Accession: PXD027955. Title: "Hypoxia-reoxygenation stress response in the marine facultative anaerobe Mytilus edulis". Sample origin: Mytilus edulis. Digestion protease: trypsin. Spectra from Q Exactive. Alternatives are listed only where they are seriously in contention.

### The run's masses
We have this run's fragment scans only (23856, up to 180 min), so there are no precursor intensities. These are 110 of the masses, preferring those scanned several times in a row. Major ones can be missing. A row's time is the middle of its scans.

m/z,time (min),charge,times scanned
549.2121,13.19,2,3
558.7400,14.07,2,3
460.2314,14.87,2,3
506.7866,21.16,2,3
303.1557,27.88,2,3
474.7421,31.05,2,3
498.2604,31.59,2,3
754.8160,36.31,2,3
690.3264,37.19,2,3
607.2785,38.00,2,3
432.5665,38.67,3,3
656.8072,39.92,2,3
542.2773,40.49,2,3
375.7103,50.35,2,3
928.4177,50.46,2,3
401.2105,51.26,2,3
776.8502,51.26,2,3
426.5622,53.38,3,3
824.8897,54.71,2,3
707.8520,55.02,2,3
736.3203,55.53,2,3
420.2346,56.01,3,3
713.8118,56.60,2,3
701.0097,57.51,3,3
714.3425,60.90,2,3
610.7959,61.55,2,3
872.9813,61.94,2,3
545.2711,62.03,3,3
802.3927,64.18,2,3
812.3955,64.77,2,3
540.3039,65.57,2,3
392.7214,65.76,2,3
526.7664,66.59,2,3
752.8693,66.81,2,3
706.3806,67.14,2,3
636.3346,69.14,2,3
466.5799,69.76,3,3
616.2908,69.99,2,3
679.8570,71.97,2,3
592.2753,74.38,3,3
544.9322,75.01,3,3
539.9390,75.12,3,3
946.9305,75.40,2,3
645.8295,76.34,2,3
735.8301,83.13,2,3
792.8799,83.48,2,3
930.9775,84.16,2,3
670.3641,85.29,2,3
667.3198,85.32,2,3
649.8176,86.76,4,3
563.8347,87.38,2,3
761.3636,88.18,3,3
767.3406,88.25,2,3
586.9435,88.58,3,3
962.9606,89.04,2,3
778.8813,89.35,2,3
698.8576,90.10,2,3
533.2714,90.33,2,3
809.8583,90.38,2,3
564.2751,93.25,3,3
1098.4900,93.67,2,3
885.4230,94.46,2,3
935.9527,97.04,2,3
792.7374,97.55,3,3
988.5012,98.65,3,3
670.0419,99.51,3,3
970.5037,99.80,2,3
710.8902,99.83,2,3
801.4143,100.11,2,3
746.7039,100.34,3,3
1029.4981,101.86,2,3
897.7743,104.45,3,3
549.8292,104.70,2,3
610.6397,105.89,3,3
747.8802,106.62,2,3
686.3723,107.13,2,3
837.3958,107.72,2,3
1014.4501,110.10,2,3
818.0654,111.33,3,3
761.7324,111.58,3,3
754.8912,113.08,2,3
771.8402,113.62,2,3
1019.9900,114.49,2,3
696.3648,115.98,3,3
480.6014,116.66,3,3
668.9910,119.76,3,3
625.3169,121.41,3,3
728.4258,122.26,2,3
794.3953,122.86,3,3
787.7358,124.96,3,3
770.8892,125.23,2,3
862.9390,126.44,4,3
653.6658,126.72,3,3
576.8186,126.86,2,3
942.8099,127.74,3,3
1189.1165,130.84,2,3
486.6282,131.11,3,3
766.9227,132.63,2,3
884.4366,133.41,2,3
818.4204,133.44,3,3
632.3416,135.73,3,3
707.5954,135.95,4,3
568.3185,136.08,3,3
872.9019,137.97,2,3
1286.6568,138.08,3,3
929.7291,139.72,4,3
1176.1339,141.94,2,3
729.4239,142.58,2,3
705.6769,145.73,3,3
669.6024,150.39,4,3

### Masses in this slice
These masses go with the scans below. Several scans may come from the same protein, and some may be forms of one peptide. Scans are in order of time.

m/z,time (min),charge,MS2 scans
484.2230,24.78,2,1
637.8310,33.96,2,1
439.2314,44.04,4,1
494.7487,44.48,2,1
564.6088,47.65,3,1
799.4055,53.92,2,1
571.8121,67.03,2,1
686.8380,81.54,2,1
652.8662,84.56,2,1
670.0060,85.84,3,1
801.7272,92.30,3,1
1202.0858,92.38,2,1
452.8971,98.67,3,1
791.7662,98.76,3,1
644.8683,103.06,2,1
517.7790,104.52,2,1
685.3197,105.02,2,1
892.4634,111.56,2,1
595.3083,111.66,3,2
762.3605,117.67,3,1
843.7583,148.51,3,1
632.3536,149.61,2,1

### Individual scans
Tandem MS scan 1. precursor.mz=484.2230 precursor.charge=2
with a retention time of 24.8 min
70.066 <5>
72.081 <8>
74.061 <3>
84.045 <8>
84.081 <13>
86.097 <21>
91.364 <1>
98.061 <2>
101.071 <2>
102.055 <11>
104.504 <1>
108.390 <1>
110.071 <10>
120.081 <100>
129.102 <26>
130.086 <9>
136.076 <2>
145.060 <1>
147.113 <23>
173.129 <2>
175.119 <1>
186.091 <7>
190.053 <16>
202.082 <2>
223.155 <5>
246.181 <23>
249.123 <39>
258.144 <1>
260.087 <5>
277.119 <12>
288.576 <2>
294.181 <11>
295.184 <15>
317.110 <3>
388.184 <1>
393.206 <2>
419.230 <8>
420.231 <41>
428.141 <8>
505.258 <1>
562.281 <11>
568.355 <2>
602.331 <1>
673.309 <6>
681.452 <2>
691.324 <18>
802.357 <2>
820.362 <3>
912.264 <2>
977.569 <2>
Peptide matches:
1) FEEGSGDVK (prob. 0.99)
Source protein: oxoglutarate dehydrogenase (succinyl-transferring) (MEDL_47223, A0A8S3TLU8)
Annotation: 147.113 -> y1, 246.181 -> y2, 505.258 -> y5, 562.281 -> y6, 691.324 -> y7, 820.362 -> y8, 277.119 -> b2, 129.102 -> y1-H2O, 130.086 -> y1-NH3, 673.309 -> y7-H2O, 802.357 -> y8-H2O, 249.123 -> a2, 145.060 -> internal GS, 202.082 -> internal GSG, 260.087 -> internal SGD, 317.110 -> internal GSGD, 72.081 -> Imm-V, 84.045 -> Imm-E-H2O, 84.081 -> Imm-K-NH3, 102.055 -> Imm-E, 120.081 -> Imm-F

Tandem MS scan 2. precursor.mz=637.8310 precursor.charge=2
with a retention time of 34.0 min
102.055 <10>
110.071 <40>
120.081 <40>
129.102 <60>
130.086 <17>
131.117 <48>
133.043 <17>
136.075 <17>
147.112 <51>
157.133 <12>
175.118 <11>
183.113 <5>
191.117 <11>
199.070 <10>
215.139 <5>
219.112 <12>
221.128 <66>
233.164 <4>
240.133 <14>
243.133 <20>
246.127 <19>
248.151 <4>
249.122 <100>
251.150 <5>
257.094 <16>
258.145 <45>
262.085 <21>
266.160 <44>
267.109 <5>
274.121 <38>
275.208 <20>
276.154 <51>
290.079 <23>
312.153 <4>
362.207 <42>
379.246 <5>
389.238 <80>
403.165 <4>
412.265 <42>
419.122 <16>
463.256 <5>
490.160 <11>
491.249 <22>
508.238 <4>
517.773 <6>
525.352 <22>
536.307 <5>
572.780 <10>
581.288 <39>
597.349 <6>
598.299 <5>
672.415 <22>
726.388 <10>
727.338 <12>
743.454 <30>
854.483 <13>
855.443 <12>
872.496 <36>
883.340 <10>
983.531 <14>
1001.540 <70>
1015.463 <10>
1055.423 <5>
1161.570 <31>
Peptide matches:
1) IC[+57.0215]EEAFIHKK (prob. 0.99)
Source protein: oxoglutarate dehydrogenase (succinyl-transferring) (MEDL_47223, A0A8S3TLU8)
Annotation: 147.112 -> y1, 275.208 -> y2, 412.265 -> y3, 525.352 -> y4, 672.415 -> y5, 743.454 -> y6, 872.496 -> y7, 1001.540 -> y8, 1161.570 -> y9, 581.288 -> y9++, 274.121 -> b2, 403.165 -> b3, 129.102 -> y1-H2O, 130.086 -> y1-NH3, 854.483 -> y7-H2O, 983.531 -> y8-H2O, 572.780 -> y9-NH3++, 246.127 -> a2, 379.246 -> internal IHK, 419.122 -> internal C[+57.0215]EE, 490.160 -> internal C[+57.0215]EEA, 102.055 -> Imm-E, 110.071 -> Imm-H, 120.081 -> Imm-F, 133.043 -> Imm-C(cam)

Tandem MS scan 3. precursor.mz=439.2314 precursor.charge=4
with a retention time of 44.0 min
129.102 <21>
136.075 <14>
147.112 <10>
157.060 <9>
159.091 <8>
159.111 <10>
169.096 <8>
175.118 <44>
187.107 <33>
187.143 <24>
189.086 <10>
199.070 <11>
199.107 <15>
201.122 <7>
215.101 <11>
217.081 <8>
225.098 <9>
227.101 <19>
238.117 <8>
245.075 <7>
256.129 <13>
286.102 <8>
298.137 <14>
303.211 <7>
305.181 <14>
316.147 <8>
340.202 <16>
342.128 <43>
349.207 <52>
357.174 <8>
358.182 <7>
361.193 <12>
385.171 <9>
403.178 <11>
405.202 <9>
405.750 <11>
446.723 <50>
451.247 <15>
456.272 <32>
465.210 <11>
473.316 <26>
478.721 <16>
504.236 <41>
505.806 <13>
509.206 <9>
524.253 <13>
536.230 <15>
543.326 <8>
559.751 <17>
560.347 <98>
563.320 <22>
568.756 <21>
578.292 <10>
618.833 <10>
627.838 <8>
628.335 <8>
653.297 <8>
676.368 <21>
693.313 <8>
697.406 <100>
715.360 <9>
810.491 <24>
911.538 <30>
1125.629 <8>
Peptide matches:
1) VSSEPEDVTIHSGLKR (prob. 0.99)
Source protein: oxoglutarate dehydrogenase (succinyl-transferring) (MEDL_47223, A0A8S3TLU8)
Annotation: 175.118 -> y1, 303.211 -> y2, 473.316 -> y4, 560.347 -> y5, 697.406 -> y6, 349.207 -> y6++, 810.491 -> y7, 405.750 -> y7++, 911.538 -> y8, 456.272 -> y8++, 505.806 -> y9++, 1125.629 -> y10, 563.320 -> y10++, 627.838 -> y11++, 676.368 -> y12++, 451.247 -> y12+++, 187.107 -> b2, 403.178 -> b4, 543.326 -> y5-NH3, 340.202 -> y6-H2O++, 618.833 -> y11-H2O++, 169.096 -> b2-H2O, 256.129 -> b3-H2O, 385.171 -> b4-H2O, 159.111 -> a2, 189.086 -> internal SE-CO, 199.070 -> internal SE-H2O, 199.107 -> internal EP-CO, 201.122 -> internal VT, 215.101 -> internal DV, 217.081 -> internal SE, 225.098 -> internal HS, 227.101 -> internal EP, 245.075 -> internal ED, 298.137 -> internal DVT-H2O, 316.147 -> internal DVT, 342.128 -> internal PED, 628.335 -> y11++ 13C

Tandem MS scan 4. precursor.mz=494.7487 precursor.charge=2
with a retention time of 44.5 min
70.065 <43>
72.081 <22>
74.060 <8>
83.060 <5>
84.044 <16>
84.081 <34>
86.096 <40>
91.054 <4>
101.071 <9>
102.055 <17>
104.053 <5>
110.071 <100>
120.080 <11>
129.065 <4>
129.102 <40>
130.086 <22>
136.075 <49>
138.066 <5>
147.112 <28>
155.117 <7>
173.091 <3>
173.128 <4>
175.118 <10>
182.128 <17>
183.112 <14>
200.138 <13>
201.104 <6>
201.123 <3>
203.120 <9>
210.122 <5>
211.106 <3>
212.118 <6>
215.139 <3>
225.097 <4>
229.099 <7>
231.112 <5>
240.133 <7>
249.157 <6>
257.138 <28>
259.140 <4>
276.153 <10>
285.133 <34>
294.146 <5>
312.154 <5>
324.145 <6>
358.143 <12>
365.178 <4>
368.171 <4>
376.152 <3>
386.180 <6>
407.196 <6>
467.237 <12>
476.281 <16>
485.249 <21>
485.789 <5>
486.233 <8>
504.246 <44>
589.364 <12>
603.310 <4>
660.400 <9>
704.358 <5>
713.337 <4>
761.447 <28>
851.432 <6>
Peptide matches:
1) HFTVPMEK (prob. 0.99)
Source protein: NADH dehydrogenase [ubiquinone] 1 beta subcomplex subunit 5, mitochondrial (MEDL_55364, A0A8S3UKI9)
Annotation: 147.112 -> y1, 276.153 -> y2, 407.196 -> y3, 504.246 -> y4, 603.310 -> y5, 704.358 -> y6, 851.432 -> y7, 285.133 -> b2, 386.180 -> b3, 485.249 -> b4, 713.337 -> b6, 129.102 -> y1-H2O, 130.086 -> y1-NH3, 368.171 -> b3-H2O, 467.237 -> b4-H2O, 257.138 -> a2, 486.233 -> parent-NH3++, 173.128 -> internal TV-CO, 183.112 -> internal TV-H2O, 201.104 -> internal PM-CO, 201.123 -> internal TV, 229.099 -> internal PM, 358.143 -> internal PME, 70.065 -> Imm-P, 72.081 -> Imm-V, 74.060 -> Imm-T, 84.044 -> Imm-E-H2O, 84.081 -> Imm-K-NH3, 102.055 -> Imm-E, 104.053 -> Imm-M, 110.071 -> Imm-H, 120.080 -> Imm-F

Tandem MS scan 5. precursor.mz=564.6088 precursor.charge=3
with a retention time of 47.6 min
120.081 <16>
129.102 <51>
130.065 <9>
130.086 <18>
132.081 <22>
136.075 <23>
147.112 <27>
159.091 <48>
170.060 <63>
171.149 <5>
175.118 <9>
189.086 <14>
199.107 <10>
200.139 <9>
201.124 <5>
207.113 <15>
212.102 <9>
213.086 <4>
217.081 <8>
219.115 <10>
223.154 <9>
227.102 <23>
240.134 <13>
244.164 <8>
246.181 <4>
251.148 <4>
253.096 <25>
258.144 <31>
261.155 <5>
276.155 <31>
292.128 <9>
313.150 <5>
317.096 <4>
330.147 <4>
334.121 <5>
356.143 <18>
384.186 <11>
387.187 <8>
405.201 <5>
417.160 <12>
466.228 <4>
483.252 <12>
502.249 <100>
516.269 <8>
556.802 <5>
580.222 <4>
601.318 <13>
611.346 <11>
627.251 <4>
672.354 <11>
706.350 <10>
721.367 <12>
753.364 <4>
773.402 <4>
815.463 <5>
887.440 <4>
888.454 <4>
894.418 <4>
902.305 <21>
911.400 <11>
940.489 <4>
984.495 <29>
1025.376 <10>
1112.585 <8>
Peptide matches:
1) WM[+15.9949]M[+15.9949]VKPNTAVPEEK (prob. 0.99)
Source protein: oxoglutarate dehydrogenase (succinyl-transferring) (MEDL_47223, A0A8S3TLU8)
Annotation: 147.112 -> y1, 276.155 -> y2, 405.201 -> y3, 502.249 -> y4, 601.318 -> y5, 672.354 -> y6, 773.402 -> y7, 887.440 -> y8, 984.495 -> y9, 1112.585 -> y10, 556.802 -> y10++, 753.364 -> y13++, 334.121 -> b2, 580.222 -> b4, 129.102 -> y1-H2O, 130.086 -> y1-NH3, 258.144 -> y2-H2O, 387.187 -> y3-H2O, 721.367 -> y13-CH4SO++, 417.160 -> b3-CH4SO, 313.150 -> internal PNT, 356.143 -> internal PEE, 384.186 -> internal PNTA, 483.252 -> internal PNTAV, 159.091 -> Imm-W

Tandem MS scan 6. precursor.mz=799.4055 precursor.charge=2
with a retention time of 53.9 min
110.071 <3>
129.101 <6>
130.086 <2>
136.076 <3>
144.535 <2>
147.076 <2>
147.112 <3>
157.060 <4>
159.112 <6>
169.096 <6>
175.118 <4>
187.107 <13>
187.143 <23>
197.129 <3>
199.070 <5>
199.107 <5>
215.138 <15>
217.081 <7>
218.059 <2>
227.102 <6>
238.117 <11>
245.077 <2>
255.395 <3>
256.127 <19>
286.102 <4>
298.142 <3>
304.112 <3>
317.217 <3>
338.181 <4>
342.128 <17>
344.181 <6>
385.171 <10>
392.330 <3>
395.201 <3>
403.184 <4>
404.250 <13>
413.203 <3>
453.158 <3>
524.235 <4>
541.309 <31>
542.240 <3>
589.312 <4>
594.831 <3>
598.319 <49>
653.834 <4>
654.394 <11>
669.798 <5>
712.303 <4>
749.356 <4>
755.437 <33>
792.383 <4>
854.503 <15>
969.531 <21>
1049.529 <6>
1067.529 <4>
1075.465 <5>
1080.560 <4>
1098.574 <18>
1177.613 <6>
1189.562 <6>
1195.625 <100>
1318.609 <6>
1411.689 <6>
Relative to scan 3, this peptide measures about 156.10 Da lighter. Recurring here: scan 3's b2 and b4. Shifted by that mass: scan 3's y2 to 147.112 (y1 here), y4 to 317.217 (y3 here), y5 to 404.250 (y4 here), y6 to 541.309 (y5 here), y7 to 654.394 (y6 here).
Peptide matches:
1) VSSEPEDVTIHSGLK (prob. 0.99)
Source protein: oxoglutarate dehydrogenase (succinyl-transferring) (MEDL_47223, A0A8S3TLU8)
Annotation: 147.112 -> y1, 317.217 -> y3, 404.250 -> y4, 541.309 -> y5, 654.394 -> y6, 755.437 -> y7, 854.503 -> y8, 969.531 -> y9, 1098.574 -> y10, 1195.625 -> y11, 598.319 -> y11++, 1411.689 -> y13, 187.107 -> b2, 403.184 -> b4, 129.101 -> y1-H2O, 130.086 -> y1-NH3, 1080.560 -> y10-H2O, 1177.613 -> y11-H2O, 589.312 -> y11-H2O++, 653.834 -> y12-H2O++, 169.096 -> b2-H2O, 256.127 -> b3-H2O, 385.171 -> b4-H2O, 159.112 -> a2, 187.143 -> internal TI-CO, 197.129 -> internal TI-H2O, 199.070 -> internal SE-H2O, 199.107 -> internal EP-CO, 215.138 -> internal TI, 217.081 -> internal SE, 227.102 -> internal EP, 245.077 -> internal ED, 286.102 -> internal SSE-H2O, 304.112 -> internal SSE, 338.181 -> internal IHS, 342.128 -> internal PED, 395.201 -> internal IHSG, 542.240 -> internal PEDVT, 110.071 -> Imm-H

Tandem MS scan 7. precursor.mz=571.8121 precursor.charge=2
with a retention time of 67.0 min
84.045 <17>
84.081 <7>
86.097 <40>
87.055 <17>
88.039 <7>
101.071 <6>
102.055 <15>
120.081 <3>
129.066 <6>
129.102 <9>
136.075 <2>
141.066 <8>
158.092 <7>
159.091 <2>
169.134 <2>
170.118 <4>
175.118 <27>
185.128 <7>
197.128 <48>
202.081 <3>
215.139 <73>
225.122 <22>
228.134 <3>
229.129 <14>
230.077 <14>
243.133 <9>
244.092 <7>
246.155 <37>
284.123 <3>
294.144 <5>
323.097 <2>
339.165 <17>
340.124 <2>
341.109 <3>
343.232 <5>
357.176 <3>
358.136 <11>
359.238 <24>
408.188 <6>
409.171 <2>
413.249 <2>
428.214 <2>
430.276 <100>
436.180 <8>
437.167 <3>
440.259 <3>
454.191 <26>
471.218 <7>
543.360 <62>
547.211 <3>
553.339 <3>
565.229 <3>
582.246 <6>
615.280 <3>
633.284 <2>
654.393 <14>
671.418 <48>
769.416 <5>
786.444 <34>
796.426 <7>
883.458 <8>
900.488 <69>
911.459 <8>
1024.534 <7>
Peptide matches:
1) ELNDQIAIAR (prob. 0.99)
Source protein: oxoglutarate dehydrogenase (succinyl-transferring) (MEDL_47223, A0A8S3TLU8)
Annotation: 175.118 -> y1, 246.155 -> y2, 359.238 -> y3, 430.276 -> y4, 543.360 -> y5, 671.418 -> y6, 786.444 -> y7, 900.488 -> y8, 243.133 -> b2, 357.176 -> b3, 158.092 -> y1-NH3, 229.129 -> y2-NH3, 413.249 -> y4-NH3, 654.393 -> y6-NH3, 769.416 -> y7-NH3, 883.458 -> y8-NH3, 225.122 -> b2-H2O, 339.165 -> b3-H2O, 454.191 -> b4-H2O, 582.246 -> b5-H2O, 102.055 -> a1, 215.139 -> a2, 185.128 -> internal IA, 202.081 -> internal ND-CO, 228.134 -> internal LN, 230.077 -> internal ND, 244.092 -> internal DQ, 358.136 -> internal NDQ, 428.214 -> internal DQIA, 471.218 -> internal LNDQ, 84.045 -> Imm-E-H2O, 86.097 -> Imm-L/I, 87.055 -> Imm-N, 88.039 -> Imm-D, 101.071 -> Imm-Q

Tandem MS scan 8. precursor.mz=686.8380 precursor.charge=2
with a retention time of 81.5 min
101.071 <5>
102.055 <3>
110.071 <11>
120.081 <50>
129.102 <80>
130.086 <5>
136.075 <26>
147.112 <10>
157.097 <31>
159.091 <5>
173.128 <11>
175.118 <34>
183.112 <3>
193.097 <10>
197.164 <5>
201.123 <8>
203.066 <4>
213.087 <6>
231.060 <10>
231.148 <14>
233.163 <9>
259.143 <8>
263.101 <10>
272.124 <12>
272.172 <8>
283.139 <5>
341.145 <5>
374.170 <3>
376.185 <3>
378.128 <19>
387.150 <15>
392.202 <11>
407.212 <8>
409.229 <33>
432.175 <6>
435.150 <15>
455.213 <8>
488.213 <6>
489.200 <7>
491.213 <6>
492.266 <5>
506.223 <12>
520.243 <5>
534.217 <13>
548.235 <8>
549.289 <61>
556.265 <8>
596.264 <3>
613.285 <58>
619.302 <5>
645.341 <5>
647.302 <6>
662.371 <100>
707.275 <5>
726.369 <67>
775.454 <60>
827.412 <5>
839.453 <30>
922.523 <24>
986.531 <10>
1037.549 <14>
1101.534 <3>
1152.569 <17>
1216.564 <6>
Peptide matches:
1) GVDDFIIGM[+15.9949]PHR (prob. 0.99)
Source protein: oxoglutarate dehydrogenase (succinyl-transferring) (MEDL_47223, A0A8S3TLU8)
Annotation: 175.118 -> y1, 409.229 -> y3, 556.265 -> y4, 613.285 -> y5, 726.369 -> y6, 839.453 -> y7, 1216.564 -> y10, 157.097 -> b2, 272.124 -> b3, 387.150 -> b4, 534.217 -> b5, 647.302 -> b6, 392.202 -> y3-NH3, 492.266 -> y4-CH4SO, 549.289 -> y5-CH4SO, 596.264 -> y5-NH3, 662.371 -> y6-CH4SO, 775.454 -> y7-CH4SO, 922.523 -> y8-CH4SO, 1037.549 -> y9-CH4SO, 1152.569 -> y10-CH4SO, 129.102 -> a2, 506.223 -> a5, 619.302 -> a6, 203.066 -> internal DD-CO, 231.060 -> internal DD, 263.101 -> internal DF, 376.185 -> internal DFI, 378.128 -> internal DDF, 491.213 -> internal DDFI, 110.071 -> Imm-H, 120.081 -> Imm-F

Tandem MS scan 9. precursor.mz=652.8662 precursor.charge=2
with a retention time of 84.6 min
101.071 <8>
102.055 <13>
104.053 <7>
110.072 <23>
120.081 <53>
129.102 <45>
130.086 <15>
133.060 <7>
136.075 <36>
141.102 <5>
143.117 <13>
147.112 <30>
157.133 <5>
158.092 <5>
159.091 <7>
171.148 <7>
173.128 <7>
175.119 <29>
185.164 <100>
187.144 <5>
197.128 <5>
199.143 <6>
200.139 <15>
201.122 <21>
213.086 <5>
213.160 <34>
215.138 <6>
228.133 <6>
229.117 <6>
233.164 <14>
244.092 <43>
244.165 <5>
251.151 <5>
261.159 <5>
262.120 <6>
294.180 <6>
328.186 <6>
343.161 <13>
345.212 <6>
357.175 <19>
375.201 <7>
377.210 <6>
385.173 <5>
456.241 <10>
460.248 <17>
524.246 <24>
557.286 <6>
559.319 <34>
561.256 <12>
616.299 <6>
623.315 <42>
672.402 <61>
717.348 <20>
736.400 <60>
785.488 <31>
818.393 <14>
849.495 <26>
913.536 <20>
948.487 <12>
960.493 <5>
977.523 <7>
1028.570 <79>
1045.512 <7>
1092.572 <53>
Peptide matches:
1) LVDQLLVM[+15.9949]TTR (prob. 0.99)
Source protein: MYO1 (MEDL_47296, A0A8S3TTT4)
Annotation: 175.119 -> y1, 377.210 -> y3, 524.246 -> y4, 623.315 -> y5, 736.400 -> y6, 849.495 -> y7, 1092.572 -> y9, 213.160 -> b2, 328.186 -> b3, 456.241 -> b4, 158.092 -> y1-NH3, 460.248 -> y4-CH4SO, 559.319 -> y5-CH4SO, 672.402 -> y6-CH4SO, 785.488 -> y7-CH4SO, 1028.570 -> y9-CH4SO, 185.164 -> a2, 343.161 -> internal VDQ, 357.175 -> internal DQL, 101.071 -> Imm-Q, 104.053 -> Imm-M

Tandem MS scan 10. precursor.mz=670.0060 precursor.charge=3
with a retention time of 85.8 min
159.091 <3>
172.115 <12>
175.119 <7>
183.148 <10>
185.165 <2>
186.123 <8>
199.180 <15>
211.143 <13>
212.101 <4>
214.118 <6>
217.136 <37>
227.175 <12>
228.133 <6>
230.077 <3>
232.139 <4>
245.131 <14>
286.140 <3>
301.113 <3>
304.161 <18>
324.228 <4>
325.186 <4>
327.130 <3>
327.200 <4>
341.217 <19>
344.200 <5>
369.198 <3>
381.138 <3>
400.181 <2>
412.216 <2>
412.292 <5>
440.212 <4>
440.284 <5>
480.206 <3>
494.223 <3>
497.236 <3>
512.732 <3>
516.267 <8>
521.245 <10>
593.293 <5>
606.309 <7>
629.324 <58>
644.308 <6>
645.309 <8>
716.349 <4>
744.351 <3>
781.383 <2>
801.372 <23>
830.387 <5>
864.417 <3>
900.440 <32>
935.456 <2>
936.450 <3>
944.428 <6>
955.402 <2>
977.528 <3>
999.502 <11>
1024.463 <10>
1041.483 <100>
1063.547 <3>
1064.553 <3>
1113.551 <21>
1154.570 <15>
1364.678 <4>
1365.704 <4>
Peptide matches:
1) MIVADNPIIPNNAEFHGR (prob. 0.99)
Source protein: dihydropyrimidinase (MEDL_35967, A0A8S3SMY3)
Annotation: 175.119 -> y1, 232.139 -> y2, 369.198 -> y3, 516.267 -> y4, 645.309 -> y5, 716.349 -> y6, 830.387 -> y7, 944.428 -> y8, 1041.483 -> y9, 521.245 -> y9++, 1154.570 -> y10, 245.131 -> b2, 344.200 -> b3, 644.308 -> b6, 1024.463 -> y9-NH3, 512.732 -> y9-NH3++, 217.136 -> a2, 286.140 -> internal VAD, 301.113 -> internal ADN, 324.228 -> internal PII, 325.186 -> internal NPI, 327.130 -> internal DNP, 400.181 -> internal VADN, 440.212 -> internal DNPI

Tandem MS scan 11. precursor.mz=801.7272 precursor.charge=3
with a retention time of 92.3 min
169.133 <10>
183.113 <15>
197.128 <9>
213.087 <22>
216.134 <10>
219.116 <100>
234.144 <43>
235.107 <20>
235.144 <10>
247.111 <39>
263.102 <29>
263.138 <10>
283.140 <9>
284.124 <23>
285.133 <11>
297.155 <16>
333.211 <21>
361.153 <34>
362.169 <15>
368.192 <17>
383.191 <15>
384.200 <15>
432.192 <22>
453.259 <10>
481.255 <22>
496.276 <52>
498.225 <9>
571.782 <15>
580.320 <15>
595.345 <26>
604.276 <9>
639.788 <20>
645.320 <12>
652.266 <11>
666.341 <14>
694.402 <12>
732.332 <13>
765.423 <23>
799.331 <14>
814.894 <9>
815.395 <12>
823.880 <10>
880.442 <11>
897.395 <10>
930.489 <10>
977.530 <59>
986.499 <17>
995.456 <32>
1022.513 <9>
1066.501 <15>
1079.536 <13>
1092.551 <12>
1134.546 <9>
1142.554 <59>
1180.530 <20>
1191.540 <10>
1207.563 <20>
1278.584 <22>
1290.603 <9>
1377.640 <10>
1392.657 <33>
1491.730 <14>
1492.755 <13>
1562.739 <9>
Peptide matches:
1) M[+15.9949]VNAPVFHVNADDPDAVVYVSK (prob. 0.99)
Source protein: oxoglutarate dehydrogenase (succinyl-transferring) (MEDL_47223, A0A8S3TLU8)
Annotation: 234.144 -> y2, 333.211 -> y3, 496.276 -> y4, 595.345 -> y5, 694.402 -> y6, 977.530 -> y9, 1092.551 -> y10, 1207.563 -> y11, 1392.657 -> y13, 1491.730 -> y14, 814.894 -> y15++, 986.499 -> y18++, 247.111 -> b2, 361.153 -> b3, 432.192 -> b4, 216.134 -> y2-H2O, 183.113 -> b2-CH4SO, 297.155 -> b3-CH4SO, 368.192 -> b4-CH4SO, 219.116 -> a2, 169.133 -> internal PV-CO, 197.128 -> internal PV, 213.087 -> internal DP, 235.144 -> internal VY-CO, 263.138 -> internal VY, 283.140 -> internal NAP, 284.124 -> internal PDA, 285.133 -> internal FH, 383.191 -> internal PDAV, 384.200 -> internal VFH, 481.255 -> internal PVFH, 580.320 -> internal PVFHV, 645.320 -> internal PDAVVY, 815.395 -> y15++ 13C

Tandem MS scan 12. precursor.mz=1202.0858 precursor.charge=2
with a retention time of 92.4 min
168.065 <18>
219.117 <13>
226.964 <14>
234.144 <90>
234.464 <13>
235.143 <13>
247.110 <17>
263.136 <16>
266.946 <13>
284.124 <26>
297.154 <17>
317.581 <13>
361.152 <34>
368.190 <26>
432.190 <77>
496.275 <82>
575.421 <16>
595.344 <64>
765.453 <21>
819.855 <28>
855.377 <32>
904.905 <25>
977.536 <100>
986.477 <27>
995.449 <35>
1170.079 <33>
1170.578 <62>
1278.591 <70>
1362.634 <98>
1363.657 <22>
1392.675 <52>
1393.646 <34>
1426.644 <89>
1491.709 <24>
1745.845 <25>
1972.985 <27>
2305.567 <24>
The same neutral mass as scan 11, at another charge and at about the same time. Recurring here: scan 11's b4, y2, y4, y5, y9, y13, y14 and y18++.
Peptide matches:
1) M[+15.9949]VNAPVFHVNADDPDAVVYVSK (prob. 0.99)
Source protein: oxoglutarate dehydrogenase (succinyl-transferring) (MEDL_47223, A0A8S3TLU8)
Annotation: 234.144 -> y2, 496.275 -> y4, 595.344 -> y5, 765.453 -> y7, 977.536 -> y9, 1392.675 -> y13, 1491.709 -> y14, 986.477 -> y18++, 247.110 -> b2, 361.152 -> b3, 432.190 -> b4, 1426.644 -> b13, 819.855 -> b15++, 855.377 -> b16++, 904.905 -> b17++, 297.154 -> b3-CH4SO, 368.190 -> b4-CH4SO, 1362.634 -> b13-CH4SO, 219.117 -> a2, 1170.079 -> parent-CH4SO++, 235.143 -> internal VY-CO, 263.136 -> internal VY, 284.124 -> internal PDA, 1170.578 -> parent-CH4SO++ 13C

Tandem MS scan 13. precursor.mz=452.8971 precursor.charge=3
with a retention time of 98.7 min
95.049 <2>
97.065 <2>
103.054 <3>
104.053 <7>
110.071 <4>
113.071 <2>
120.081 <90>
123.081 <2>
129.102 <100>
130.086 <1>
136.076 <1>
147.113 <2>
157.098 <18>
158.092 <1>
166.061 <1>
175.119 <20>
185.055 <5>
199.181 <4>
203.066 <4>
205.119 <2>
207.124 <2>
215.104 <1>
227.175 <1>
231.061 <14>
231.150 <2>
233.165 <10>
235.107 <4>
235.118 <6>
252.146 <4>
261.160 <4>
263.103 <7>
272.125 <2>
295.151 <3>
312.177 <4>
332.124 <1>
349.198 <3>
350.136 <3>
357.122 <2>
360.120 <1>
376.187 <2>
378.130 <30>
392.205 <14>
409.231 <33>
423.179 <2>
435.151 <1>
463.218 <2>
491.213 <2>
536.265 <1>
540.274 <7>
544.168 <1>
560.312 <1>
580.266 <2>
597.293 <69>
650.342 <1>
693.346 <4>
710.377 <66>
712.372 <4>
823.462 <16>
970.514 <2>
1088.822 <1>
Against scan 8, the neutral mass is about 15.99 Da lighter. Shared peaks include that scan's b2, b3, y1 and y3. Moved by the same mass: that scan's y4 to 540.274, y5 to 597.293, y6 to 710.377, y7 to 823.462.
Peptide matches:
1) GVDDFIIGMPHR (prob. 0.99)
Source protein: oxoglutarate dehydrogenase (succinyl-transferring) (MEDL_47223, A0A8S3TLU8)
Annotation: 175.119 -> y1, 312.177 -> y2, 409.231 -> y3, 205.119 -> y3++, 540.274 -> y4, 597.293 -> y5, 710.377 -> y6, 823.462 -> y7, 157.098 -> b2, 272.125 -> b3, 158.092 -> y1-NH3, 295.151 -> y2-NH3, 392.205 -> y3-NH3, 580.266 -> y5-NH3, 693.346 -> y6-NH3, 129.102 -> a2, 199.181 -> internal II-CO, 203.066 -> internal DD-CO, 207.124 -> internal PH-CO, 215.104 -> internal VD, 227.175 -> internal II, 231.061 -> internal DD, 233.165 -> internal FI-CO, 235.107 -> internal DF-CO, 235.118 -> internal PH, 261.160 -> internal FI, 263.103 -> internal DF, 376.187 -> internal DFI, 378.130 -> internal DDF, 423.179 -> internal GMPH, 491.213 -> internal DDFI, 104.053 -> Imm-M, 110.071 -> Imm-H, 120.081 -> Imm-F

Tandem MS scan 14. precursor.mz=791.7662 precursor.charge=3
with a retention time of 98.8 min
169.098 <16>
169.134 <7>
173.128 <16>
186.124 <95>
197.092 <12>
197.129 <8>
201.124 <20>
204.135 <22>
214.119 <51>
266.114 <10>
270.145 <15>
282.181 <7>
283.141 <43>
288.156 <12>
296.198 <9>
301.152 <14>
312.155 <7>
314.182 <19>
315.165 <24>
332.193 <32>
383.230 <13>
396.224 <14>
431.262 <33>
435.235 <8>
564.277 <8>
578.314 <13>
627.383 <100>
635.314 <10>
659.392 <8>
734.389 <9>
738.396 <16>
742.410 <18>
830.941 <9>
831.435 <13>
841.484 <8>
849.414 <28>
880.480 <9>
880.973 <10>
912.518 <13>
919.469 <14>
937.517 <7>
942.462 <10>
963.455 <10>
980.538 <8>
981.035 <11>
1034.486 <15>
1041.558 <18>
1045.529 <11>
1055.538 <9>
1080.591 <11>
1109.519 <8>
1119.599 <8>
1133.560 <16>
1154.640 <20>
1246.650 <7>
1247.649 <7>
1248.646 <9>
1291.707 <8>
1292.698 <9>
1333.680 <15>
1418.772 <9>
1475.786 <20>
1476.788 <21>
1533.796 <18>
Peptide matches:
1) NVSLSLVANPSHLEAVDPVVQGK (prob. 0.99)
Source protein: oxoglutarate dehydrogenase (succinyl-transferring) (MEDL_47223, A0A8S3TLU8)
Annotation: 204.135 -> y2, 332.193 -> y3, 431.262 -> y4, 627.383 -> y6, 742.410 -> y7, 841.484 -> y8, 912.518 -> y9, 1041.558 -> y10, 1154.640 -> y11, 1291.707 -> y12, 1475.786 -> y14, 738.396 -> y14++, 830.941 -> y16++, 880.480 -> y17++, 980.538 -> y19++, 1080.591 -> y21++, 214.119 -> b2, 301.152 -> b3, 314.182 -> y3-H2O, 315.165 -> y3-NH3, 197.092 -> b2-NH3, 283.141 -> b3-H2O, 396.224 -> b4-H2O, 186.124 -> a2, 169.134 -> internal PV-CO, 173.128 -> internal SL-CO, 197.129 -> internal PV, 201.124 -> internal SL, 270.145 -> internal SLS-H2O, 288.156 -> internal SLS, 296.198 -> internal PVV, 312.155 -> internal VDP, 435.235 -> internal PSHL, 564.277 -> internal PSHLE, 635.314 -> internal PSHLEA, 831.435 -> y16++ 13C, 981.035 -> y19++ 13C, 1476.788 -> y14 13C

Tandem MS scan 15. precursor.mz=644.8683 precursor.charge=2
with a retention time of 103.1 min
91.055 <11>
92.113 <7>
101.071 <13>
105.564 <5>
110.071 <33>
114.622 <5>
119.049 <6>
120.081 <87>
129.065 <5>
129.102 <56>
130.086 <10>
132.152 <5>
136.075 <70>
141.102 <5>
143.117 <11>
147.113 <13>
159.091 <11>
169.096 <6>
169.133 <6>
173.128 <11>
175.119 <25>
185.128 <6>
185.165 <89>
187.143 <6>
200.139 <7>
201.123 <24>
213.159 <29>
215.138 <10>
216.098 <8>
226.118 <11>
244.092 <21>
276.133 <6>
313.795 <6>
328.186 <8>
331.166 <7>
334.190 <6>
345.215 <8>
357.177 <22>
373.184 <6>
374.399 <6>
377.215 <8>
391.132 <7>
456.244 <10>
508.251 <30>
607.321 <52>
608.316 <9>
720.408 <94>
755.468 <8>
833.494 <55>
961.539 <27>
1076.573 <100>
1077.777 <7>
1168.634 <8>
Compared with scan 9, the neutral mass is about 16.00 Da lighter. The peaks in common include that scan's b2, b3, b4, y1 and y3. Shifted by that mass: that scan's y4 to 508.251, y5 to 607.321, y6 to 720.408, y7 to 833.494, y9 to 1076.573.
Peptide matches:
1) LVDQLLVMTTR (prob. 0.99)
Source protein: MYO1 (MEDL_47296, A0A8S3TTT4)
Annotation: 175.119 -> y1, 377.215 -> y3, 508.251 -> y4, 607.321 -> y5, 720.408 -> y6, 833.494 -> y7, 961.539 -> y8, 1076.573 -> y9, 213.159 -> b2, 328.186 -> b3, 456.244 -> b4, 185.165 -> a2, 216.098 -> internal DQ-CO, 244.092 -> internal DQ, 357.177 -> internal DQL, 101.071 -> Imm-Q

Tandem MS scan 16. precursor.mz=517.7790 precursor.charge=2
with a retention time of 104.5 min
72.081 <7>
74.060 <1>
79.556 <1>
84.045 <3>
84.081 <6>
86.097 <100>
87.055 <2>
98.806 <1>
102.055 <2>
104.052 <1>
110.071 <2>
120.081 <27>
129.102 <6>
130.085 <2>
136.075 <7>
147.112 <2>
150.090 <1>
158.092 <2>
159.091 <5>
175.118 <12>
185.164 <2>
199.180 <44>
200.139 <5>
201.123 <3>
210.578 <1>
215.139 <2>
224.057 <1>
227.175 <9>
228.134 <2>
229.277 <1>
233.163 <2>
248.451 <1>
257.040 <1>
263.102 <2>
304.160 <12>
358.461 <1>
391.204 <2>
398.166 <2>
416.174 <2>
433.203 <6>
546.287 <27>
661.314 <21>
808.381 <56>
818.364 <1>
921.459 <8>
Peptide matches:
1) LLFDIEER (prob. 0.99)
Source protein: MYO1 (MEDL_47296, A0A8S3TTT4)
Annotation: 175.118 -> y1, 304.160 -> y2, 433.203 -> y3, 546.287 -> y4, 661.314 -> y5, 808.381 -> y6, 921.459 -> y7, 227.175 -> b2, 158.092 -> y1-NH3, 416.174 -> y3-NH3, 199.180 -> a2, 263.102 -> internal FD, 84.045 -> Imm-E-H2O, 86.097 -> Imm-L/I, 102.055 -> Imm-E, 120.081 -> Imm-F

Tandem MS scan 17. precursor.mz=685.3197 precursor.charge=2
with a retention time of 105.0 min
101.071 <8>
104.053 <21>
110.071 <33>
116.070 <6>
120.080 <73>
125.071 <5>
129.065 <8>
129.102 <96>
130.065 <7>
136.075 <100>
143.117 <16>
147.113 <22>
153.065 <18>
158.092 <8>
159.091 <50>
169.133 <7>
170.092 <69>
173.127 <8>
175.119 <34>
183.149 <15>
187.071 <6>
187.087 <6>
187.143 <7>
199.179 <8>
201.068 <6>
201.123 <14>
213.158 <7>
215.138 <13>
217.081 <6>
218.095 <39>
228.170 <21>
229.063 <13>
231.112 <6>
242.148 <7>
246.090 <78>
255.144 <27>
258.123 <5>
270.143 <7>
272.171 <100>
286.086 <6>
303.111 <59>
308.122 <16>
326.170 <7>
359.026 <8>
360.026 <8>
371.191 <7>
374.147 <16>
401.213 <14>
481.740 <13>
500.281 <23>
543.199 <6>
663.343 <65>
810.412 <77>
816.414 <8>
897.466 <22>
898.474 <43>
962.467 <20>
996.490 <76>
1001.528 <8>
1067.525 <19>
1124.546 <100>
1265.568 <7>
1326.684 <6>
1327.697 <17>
Peptide matches:
1) NMGAWFYVEPR (prob. 0.99)
Source protein: oxoglutarate dehydrogenase (succinyl-transferring) (MEDL_47223, A0A8S3TLU8)
Annotation: 175.119 -> y1, 272.171 -> y2, 401.213 -> y3, 500.281 -> y4, 663.343 -> y5, 810.412 -> y6, 996.490 -> y7, 1067.525 -> y8, 1124.546 -> y9, 246.090 -> b2, 303.111 -> b3, 374.147 -> b4, 158.092 -> y1-NH3, 255.144 -> y2-NH3, 229.063 -> b2-NH3, 286.086 -> b3-NH3, 543.199 -> b5-NH3, 218.095 -> a2, 101.071 -> internal GA-CO, 129.065 -> internal GA, 258.123 -> internal AW, 326.170 -> internal VEP, 104.053 -> Imm-M, 120.080 -> Imm-F, 136.075 -> Imm-Y, 159.091 -> Imm-W

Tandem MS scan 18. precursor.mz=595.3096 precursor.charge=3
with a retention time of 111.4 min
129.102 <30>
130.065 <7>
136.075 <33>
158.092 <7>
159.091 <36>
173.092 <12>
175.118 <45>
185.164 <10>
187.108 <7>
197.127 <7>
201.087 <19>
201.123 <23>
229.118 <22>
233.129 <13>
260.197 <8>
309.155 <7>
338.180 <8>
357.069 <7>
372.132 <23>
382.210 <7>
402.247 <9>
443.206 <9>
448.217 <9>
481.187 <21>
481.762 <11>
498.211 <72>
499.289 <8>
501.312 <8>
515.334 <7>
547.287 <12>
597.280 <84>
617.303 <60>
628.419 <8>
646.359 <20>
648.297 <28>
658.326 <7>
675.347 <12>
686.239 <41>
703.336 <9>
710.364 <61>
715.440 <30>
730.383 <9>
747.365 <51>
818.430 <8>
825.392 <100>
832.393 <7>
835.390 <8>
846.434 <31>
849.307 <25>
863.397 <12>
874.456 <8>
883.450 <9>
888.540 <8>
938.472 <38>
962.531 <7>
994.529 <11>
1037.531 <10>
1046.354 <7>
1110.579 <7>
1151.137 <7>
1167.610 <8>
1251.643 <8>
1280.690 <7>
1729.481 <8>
Peptide matches:
1) AEFGKDVVIDLVC[+57.0215]YR (prob. 0.90)
Source protein: oxoglutarate dehydrogenase (succinyl-transferring) (MEDL_47223, A0A8S3TLU8)
Annotation: 175.118 -> y1, 338.180 -> y2, 498.211 -> y3, 597.280 -> y4, 710.364 -> y5, 825.392 -> y6, 938.472 -> y7, 1251.643 -> y10, 201.087 -> b2, 648.297 -> b6, 747.365 -> b7, 846.434 -> b8, 158.092 -> y1-NH3, 481.187 -> y3-NH3, 173.092 -> a2, 201.123 -> internal ID-CO, 229.118 -> internal ID, 448.217 -> internal FGKD, 136.075 -> Imm-Y

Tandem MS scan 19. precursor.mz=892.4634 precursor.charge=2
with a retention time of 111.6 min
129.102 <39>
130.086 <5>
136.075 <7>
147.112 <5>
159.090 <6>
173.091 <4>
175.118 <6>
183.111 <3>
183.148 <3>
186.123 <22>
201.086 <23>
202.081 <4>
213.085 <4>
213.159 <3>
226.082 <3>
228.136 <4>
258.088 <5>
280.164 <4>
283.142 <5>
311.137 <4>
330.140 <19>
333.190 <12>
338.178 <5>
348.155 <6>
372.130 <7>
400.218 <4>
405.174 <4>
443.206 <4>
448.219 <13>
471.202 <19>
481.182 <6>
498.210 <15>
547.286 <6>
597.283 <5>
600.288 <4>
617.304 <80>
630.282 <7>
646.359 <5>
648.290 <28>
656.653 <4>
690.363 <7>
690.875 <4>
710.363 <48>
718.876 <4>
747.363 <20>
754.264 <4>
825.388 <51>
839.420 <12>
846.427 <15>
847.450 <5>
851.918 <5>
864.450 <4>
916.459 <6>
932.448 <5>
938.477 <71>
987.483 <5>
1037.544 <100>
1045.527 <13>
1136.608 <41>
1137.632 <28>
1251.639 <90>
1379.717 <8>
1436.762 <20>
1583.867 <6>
Same neutral mass as scan 18, in a different charge state and at about the same time. Shared peaks include that scan's y1, y2, y3, y4, y5, y6, y7 and y10.
Peptide matches:
1) AEFGKDVVIDLVC[+57.0215]YR (prob. 0.90)
Source protein: oxoglutarate dehydrogenase (succinyl-transferring) (MEDL_47223, A0A8S3TLU8)
Annotation: 175.118 -> y1, 338.178 -> y2, 498.210 -> y3, 597.283 -> y4, 710.363 -> y5, 825.388 -> y6, 938.477 -> y7, 1037.544 -> y8, 1136.608 -> y9, 1251.639 -> y10, 1379.717 -> y11, 690.363 -> y11++, 1436.762 -> y12, 718.876 -> y12++, 201.086 -> b2, 348.155 -> b3, 405.174 -> b4, 648.290 -> b6, 747.363 -> b7, 846.427 -> b8, 481.182 -> y3-NH3, 330.140 -> b3-H2O, 630.282 -> b6-H2O, 173.091 -> a2, 186.123 -> internal GK, 213.159 -> internal VI, 333.190 -> internal FGK, 400.218 -> internal GKDV, 448.219 -> internal FGKD, 136.075 -> Imm-Y

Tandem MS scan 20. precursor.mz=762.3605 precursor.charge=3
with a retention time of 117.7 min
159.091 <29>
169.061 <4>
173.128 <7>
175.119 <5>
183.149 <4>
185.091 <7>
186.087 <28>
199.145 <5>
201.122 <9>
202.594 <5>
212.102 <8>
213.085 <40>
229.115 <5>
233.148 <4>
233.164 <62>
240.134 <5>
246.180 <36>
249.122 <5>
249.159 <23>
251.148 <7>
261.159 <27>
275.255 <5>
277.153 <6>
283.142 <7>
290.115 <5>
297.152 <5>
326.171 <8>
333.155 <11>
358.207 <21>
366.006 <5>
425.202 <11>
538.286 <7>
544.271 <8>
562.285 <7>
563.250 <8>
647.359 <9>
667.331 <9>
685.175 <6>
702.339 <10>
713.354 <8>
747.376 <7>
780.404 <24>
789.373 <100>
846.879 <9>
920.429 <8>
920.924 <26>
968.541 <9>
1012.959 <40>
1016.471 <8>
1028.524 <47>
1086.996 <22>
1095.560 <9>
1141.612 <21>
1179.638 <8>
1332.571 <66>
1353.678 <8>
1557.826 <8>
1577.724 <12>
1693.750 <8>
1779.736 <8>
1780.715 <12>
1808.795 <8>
Peptide matches:
1) LFGQFDPDLERFEEGSGDVK (prob. 0.90)
Source protein: oxoglutarate dehydrogenase (succinyl-transferring) (MEDL_47223, A0A8S3TLU8)
Annotation: 246.180 -> y2, 562.285 -> y6, 1577.724 -> y14, 789.373 -> y14++, 846.879 -> y15++, 1012.959 -> y18++, 261.159 -> b2, 920.429 -> b8, 544.271 -> y6-H2O, 1016.471 -> b9-NH3, 233.164 -> a2, 326.171 -> internal PDL, 333.155 -> internal FGQ

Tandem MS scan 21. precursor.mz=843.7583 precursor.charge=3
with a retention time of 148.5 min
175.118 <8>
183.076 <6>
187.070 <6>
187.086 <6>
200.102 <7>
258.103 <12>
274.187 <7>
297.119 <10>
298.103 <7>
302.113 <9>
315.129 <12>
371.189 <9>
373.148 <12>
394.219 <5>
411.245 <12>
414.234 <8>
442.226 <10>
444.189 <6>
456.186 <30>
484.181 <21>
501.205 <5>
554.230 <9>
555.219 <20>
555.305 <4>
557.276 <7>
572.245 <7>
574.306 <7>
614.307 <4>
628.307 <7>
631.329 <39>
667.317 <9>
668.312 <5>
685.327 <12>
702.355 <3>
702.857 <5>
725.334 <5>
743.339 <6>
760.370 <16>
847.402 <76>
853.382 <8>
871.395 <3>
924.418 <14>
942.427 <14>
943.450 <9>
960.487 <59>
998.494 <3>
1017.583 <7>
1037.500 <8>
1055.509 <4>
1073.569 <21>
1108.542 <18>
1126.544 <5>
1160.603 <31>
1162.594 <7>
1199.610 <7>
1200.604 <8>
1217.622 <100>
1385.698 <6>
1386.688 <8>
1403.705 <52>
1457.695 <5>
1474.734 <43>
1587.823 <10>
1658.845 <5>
Peptide matches:
1) QADWALGEALAWGSLLSEGYHVR (prob. 0.99)
Source protein: oxoglutarate dehydrogenase (succinyl-transferring) (MEDL_47223, A0A8S3TLU8)
Annotation: 175.118 -> y1, 274.187 -> y2, 411.245 -> y3, 574.306 -> y4, 631.329 -> y5, 760.370 -> y6, 847.402 -> y7, 960.487 -> y8, 1073.569 -> y9, 1160.603 -> y10, 1217.622 -> y11, 1403.705 -> y12, 702.355 -> y12++, 1474.734 -> y13, 1587.823 -> y14, 1658.845 -> y15, 200.102 -> b2, 315.129 -> b3, 501.205 -> b4, 572.245 -> b5, 685.327 -> b6, 871.395 -> b8, 942.427 -> b9, 1055.509 -> b10, 1126.544 -> b11, 394.219 -> y3-NH3, 557.276 -> y4-NH3, 614.307 -> y5-NH3, 743.339 -> y6-NH3, 1199.610 -> y11-H2O, 1200.604 -> y11-NH3, 1385.698 -> y12-H2O, 183.076 -> b2-NH3, 297.119 -> b3-H2O, 298.103 -> b3-NH3, 484.181 -> b4-NH3, 554.230 -> b5-H2O, 555.219 -> b5-NH3, 667.317 -> b6-H2O, 853.382 -> b8-H2O, 924.418 -> b9-H2O, 1037.500 -> b10-H2O, 1108.542 -> b11-H2O, 187.070 -> internal AD, 302.113 -> internal DW, 371.189 -> internal ALGE, 373.148 -> internal ADW, 444.189 -> internal ADWA

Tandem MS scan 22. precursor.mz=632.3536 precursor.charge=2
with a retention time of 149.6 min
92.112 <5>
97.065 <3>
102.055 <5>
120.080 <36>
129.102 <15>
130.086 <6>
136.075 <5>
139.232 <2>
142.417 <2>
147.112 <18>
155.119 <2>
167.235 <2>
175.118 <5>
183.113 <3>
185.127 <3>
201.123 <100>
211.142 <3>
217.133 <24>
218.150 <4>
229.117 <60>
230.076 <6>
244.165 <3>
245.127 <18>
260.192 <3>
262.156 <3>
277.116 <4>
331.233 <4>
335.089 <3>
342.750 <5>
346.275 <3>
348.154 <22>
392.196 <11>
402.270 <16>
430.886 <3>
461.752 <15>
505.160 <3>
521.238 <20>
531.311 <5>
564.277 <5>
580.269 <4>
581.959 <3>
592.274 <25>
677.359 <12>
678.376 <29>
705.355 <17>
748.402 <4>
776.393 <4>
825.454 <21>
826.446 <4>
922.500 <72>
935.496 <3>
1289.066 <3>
Peptide matches:
1) DLIPFFEALAK (prob. 0.99)
Source protein: protein-serine/threonine phosphatase (MEDL_37847, A0A8S3SSZ2)
Annotation: 147.112 -> y1, 218.150 -> y2, 331.233 -> y3, 402.270 -> y4, 531.311 -> y5, 678.376 -> y6, 825.454 -> y7, 922.500 -> y8, 461.752 -> y8++, 229.117 -> b2, 129.102 -> y1-H2O, 130.086 -> y1-NH3, 201.123 -> a2, 185.127 -> internal AL, 211.142 -> internal IP, 217.133 -> internal PF-CO, 245.127 -> internal PF, 277.116 -> internal FE, 348.154 -> internal FEA, 392.196 -> internal PFF, 521.238 -> internal PFFE, 592.274 -> internal PFFEA, 705.355 -> internal PFFEAL, 102.055 -> Imm-E, 120.080 -> Imm-F

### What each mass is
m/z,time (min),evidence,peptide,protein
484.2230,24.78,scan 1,FEEGSGDVK,oxoglutarate dehydrogenase (succinyl-transferring) (A0A8S3TLU8)
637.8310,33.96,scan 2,IC[+57.0215]EEAFIHKK,oxoglutarate dehydrogenase (succinyl-transferring) (A0A8S3TLU8)
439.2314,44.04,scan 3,VSSEPEDVTIHSGLKR,oxoglutarate dehydrogenase (succinyl-transferring) (A0A8S3TLU8)
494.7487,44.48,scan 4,HFTVPMEK,"NADH dehydrogenase [ubiquinone] 1 beta subcomplex subunit 5, mitochondrial (A0A8S3UKI9)"
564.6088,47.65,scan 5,WM[+15.9949]M[+15.9949]VKPNTAVPEEK,oxoglutarate dehydrogenase (succinyl-transferring) (A0A8S3TLU8)
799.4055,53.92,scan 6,VSSEPEDVTIHSGLK,oxoglutarate dehydrogenase (succinyl-transferring) (A0A8S3TLU8)
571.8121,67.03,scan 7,ELNDQIAIAR,oxoglutarate dehydrogenase (succinyl-transferring) (A0A8S3TLU8)
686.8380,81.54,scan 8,GVDDFIIGM[+15.9949]PHR,oxoglutarate dehydrogenase (succinyl-transferring) (A0A8S3TLU8)
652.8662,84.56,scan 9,LVDQLLVM[+15.9949]TTR,MYO1 (A0A8S3TTT4)
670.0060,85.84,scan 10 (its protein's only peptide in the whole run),MIVADNPIIPNNAEFHGR,dihydropyrimidinase (A0A8S3SMY3) (rests on one peptide)
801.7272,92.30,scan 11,M[+15.9949]VNAPVFHVNADDPDAVVYVSK,oxoglutarate dehydrogenase (succinyl-transferring) (A0A8S3TLU8)
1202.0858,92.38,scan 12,M[+15.9949]VNAPVFHVNADDPDAVVYVSK,oxoglutarate dehydrogenase (succinyl-transferring) (A0A8S3TLU8)
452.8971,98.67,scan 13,GVDDFIIGMPHR,oxoglutarate dehydrogenase (succinyl-transferring) (A0A8S3TLU8)
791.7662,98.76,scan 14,NVSLSLVANPSHLEAVDPVVQGK,oxoglutarate dehydrogenase (succinyl-transferring) (A0A8S3TLU8)
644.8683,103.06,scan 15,LVDQLLVMTTR,MYO1 (A0A8S3TTT4)
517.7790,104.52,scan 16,LLFDIEER,MYO1 (A0A8S3TTT4)
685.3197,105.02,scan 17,NMGAWFYVEPR,oxoglutarate dehydrogenase (succinyl-transferring) (A0A8S3TLU8)
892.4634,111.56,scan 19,AEFGKDVVIDLVC[+57.0215]YR,oxoglutarate dehydrogenase (succinyl-transferring) (A0A8S3TLU8)
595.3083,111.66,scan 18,AEFGKDVVIDLVC[+57.0215]YR,oxoglutarate dehydrogenase (succinyl-transferring) (A0A8S3TLU8)
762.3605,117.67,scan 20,LFGQFDPDLERFEEGSGDVK,oxoglutarate dehydrogenase (succinyl-transferring) (A0A8S3TLU8)
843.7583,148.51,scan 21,QADWALGEALAWGSLLSEGYHVR,oxoglutarate dehydrogenase (succinyl-transferring) (A0A8S3TLU8)
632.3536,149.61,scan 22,DLIPFFEALAK,protein-serine/threonine phosphatase (A0A8S3SSZ2)

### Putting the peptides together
- Scans 1, 2, 3, 5, 6, 7, 8, 11, 12, 13, 14, 17, 18, 19, 20 and 21: 13 peptides of oxoglutarate dehydrogenase (succinyl-transferring) (MEDL_47223, A0A8S3TLU8). These scans cover residues 55-66, 83-102, 119-141, 221-242, 249-263, 319-328, 354-367, 375-390, 403-425, 672-681 and 714-724 of its 774 residues.
- Scans 9, 15 and 16: 2 peptides of MYO1 (MEDL_47296, A0A8S3TTT4). These scans cover residues 445-452 and 681-691 of its 817 residues.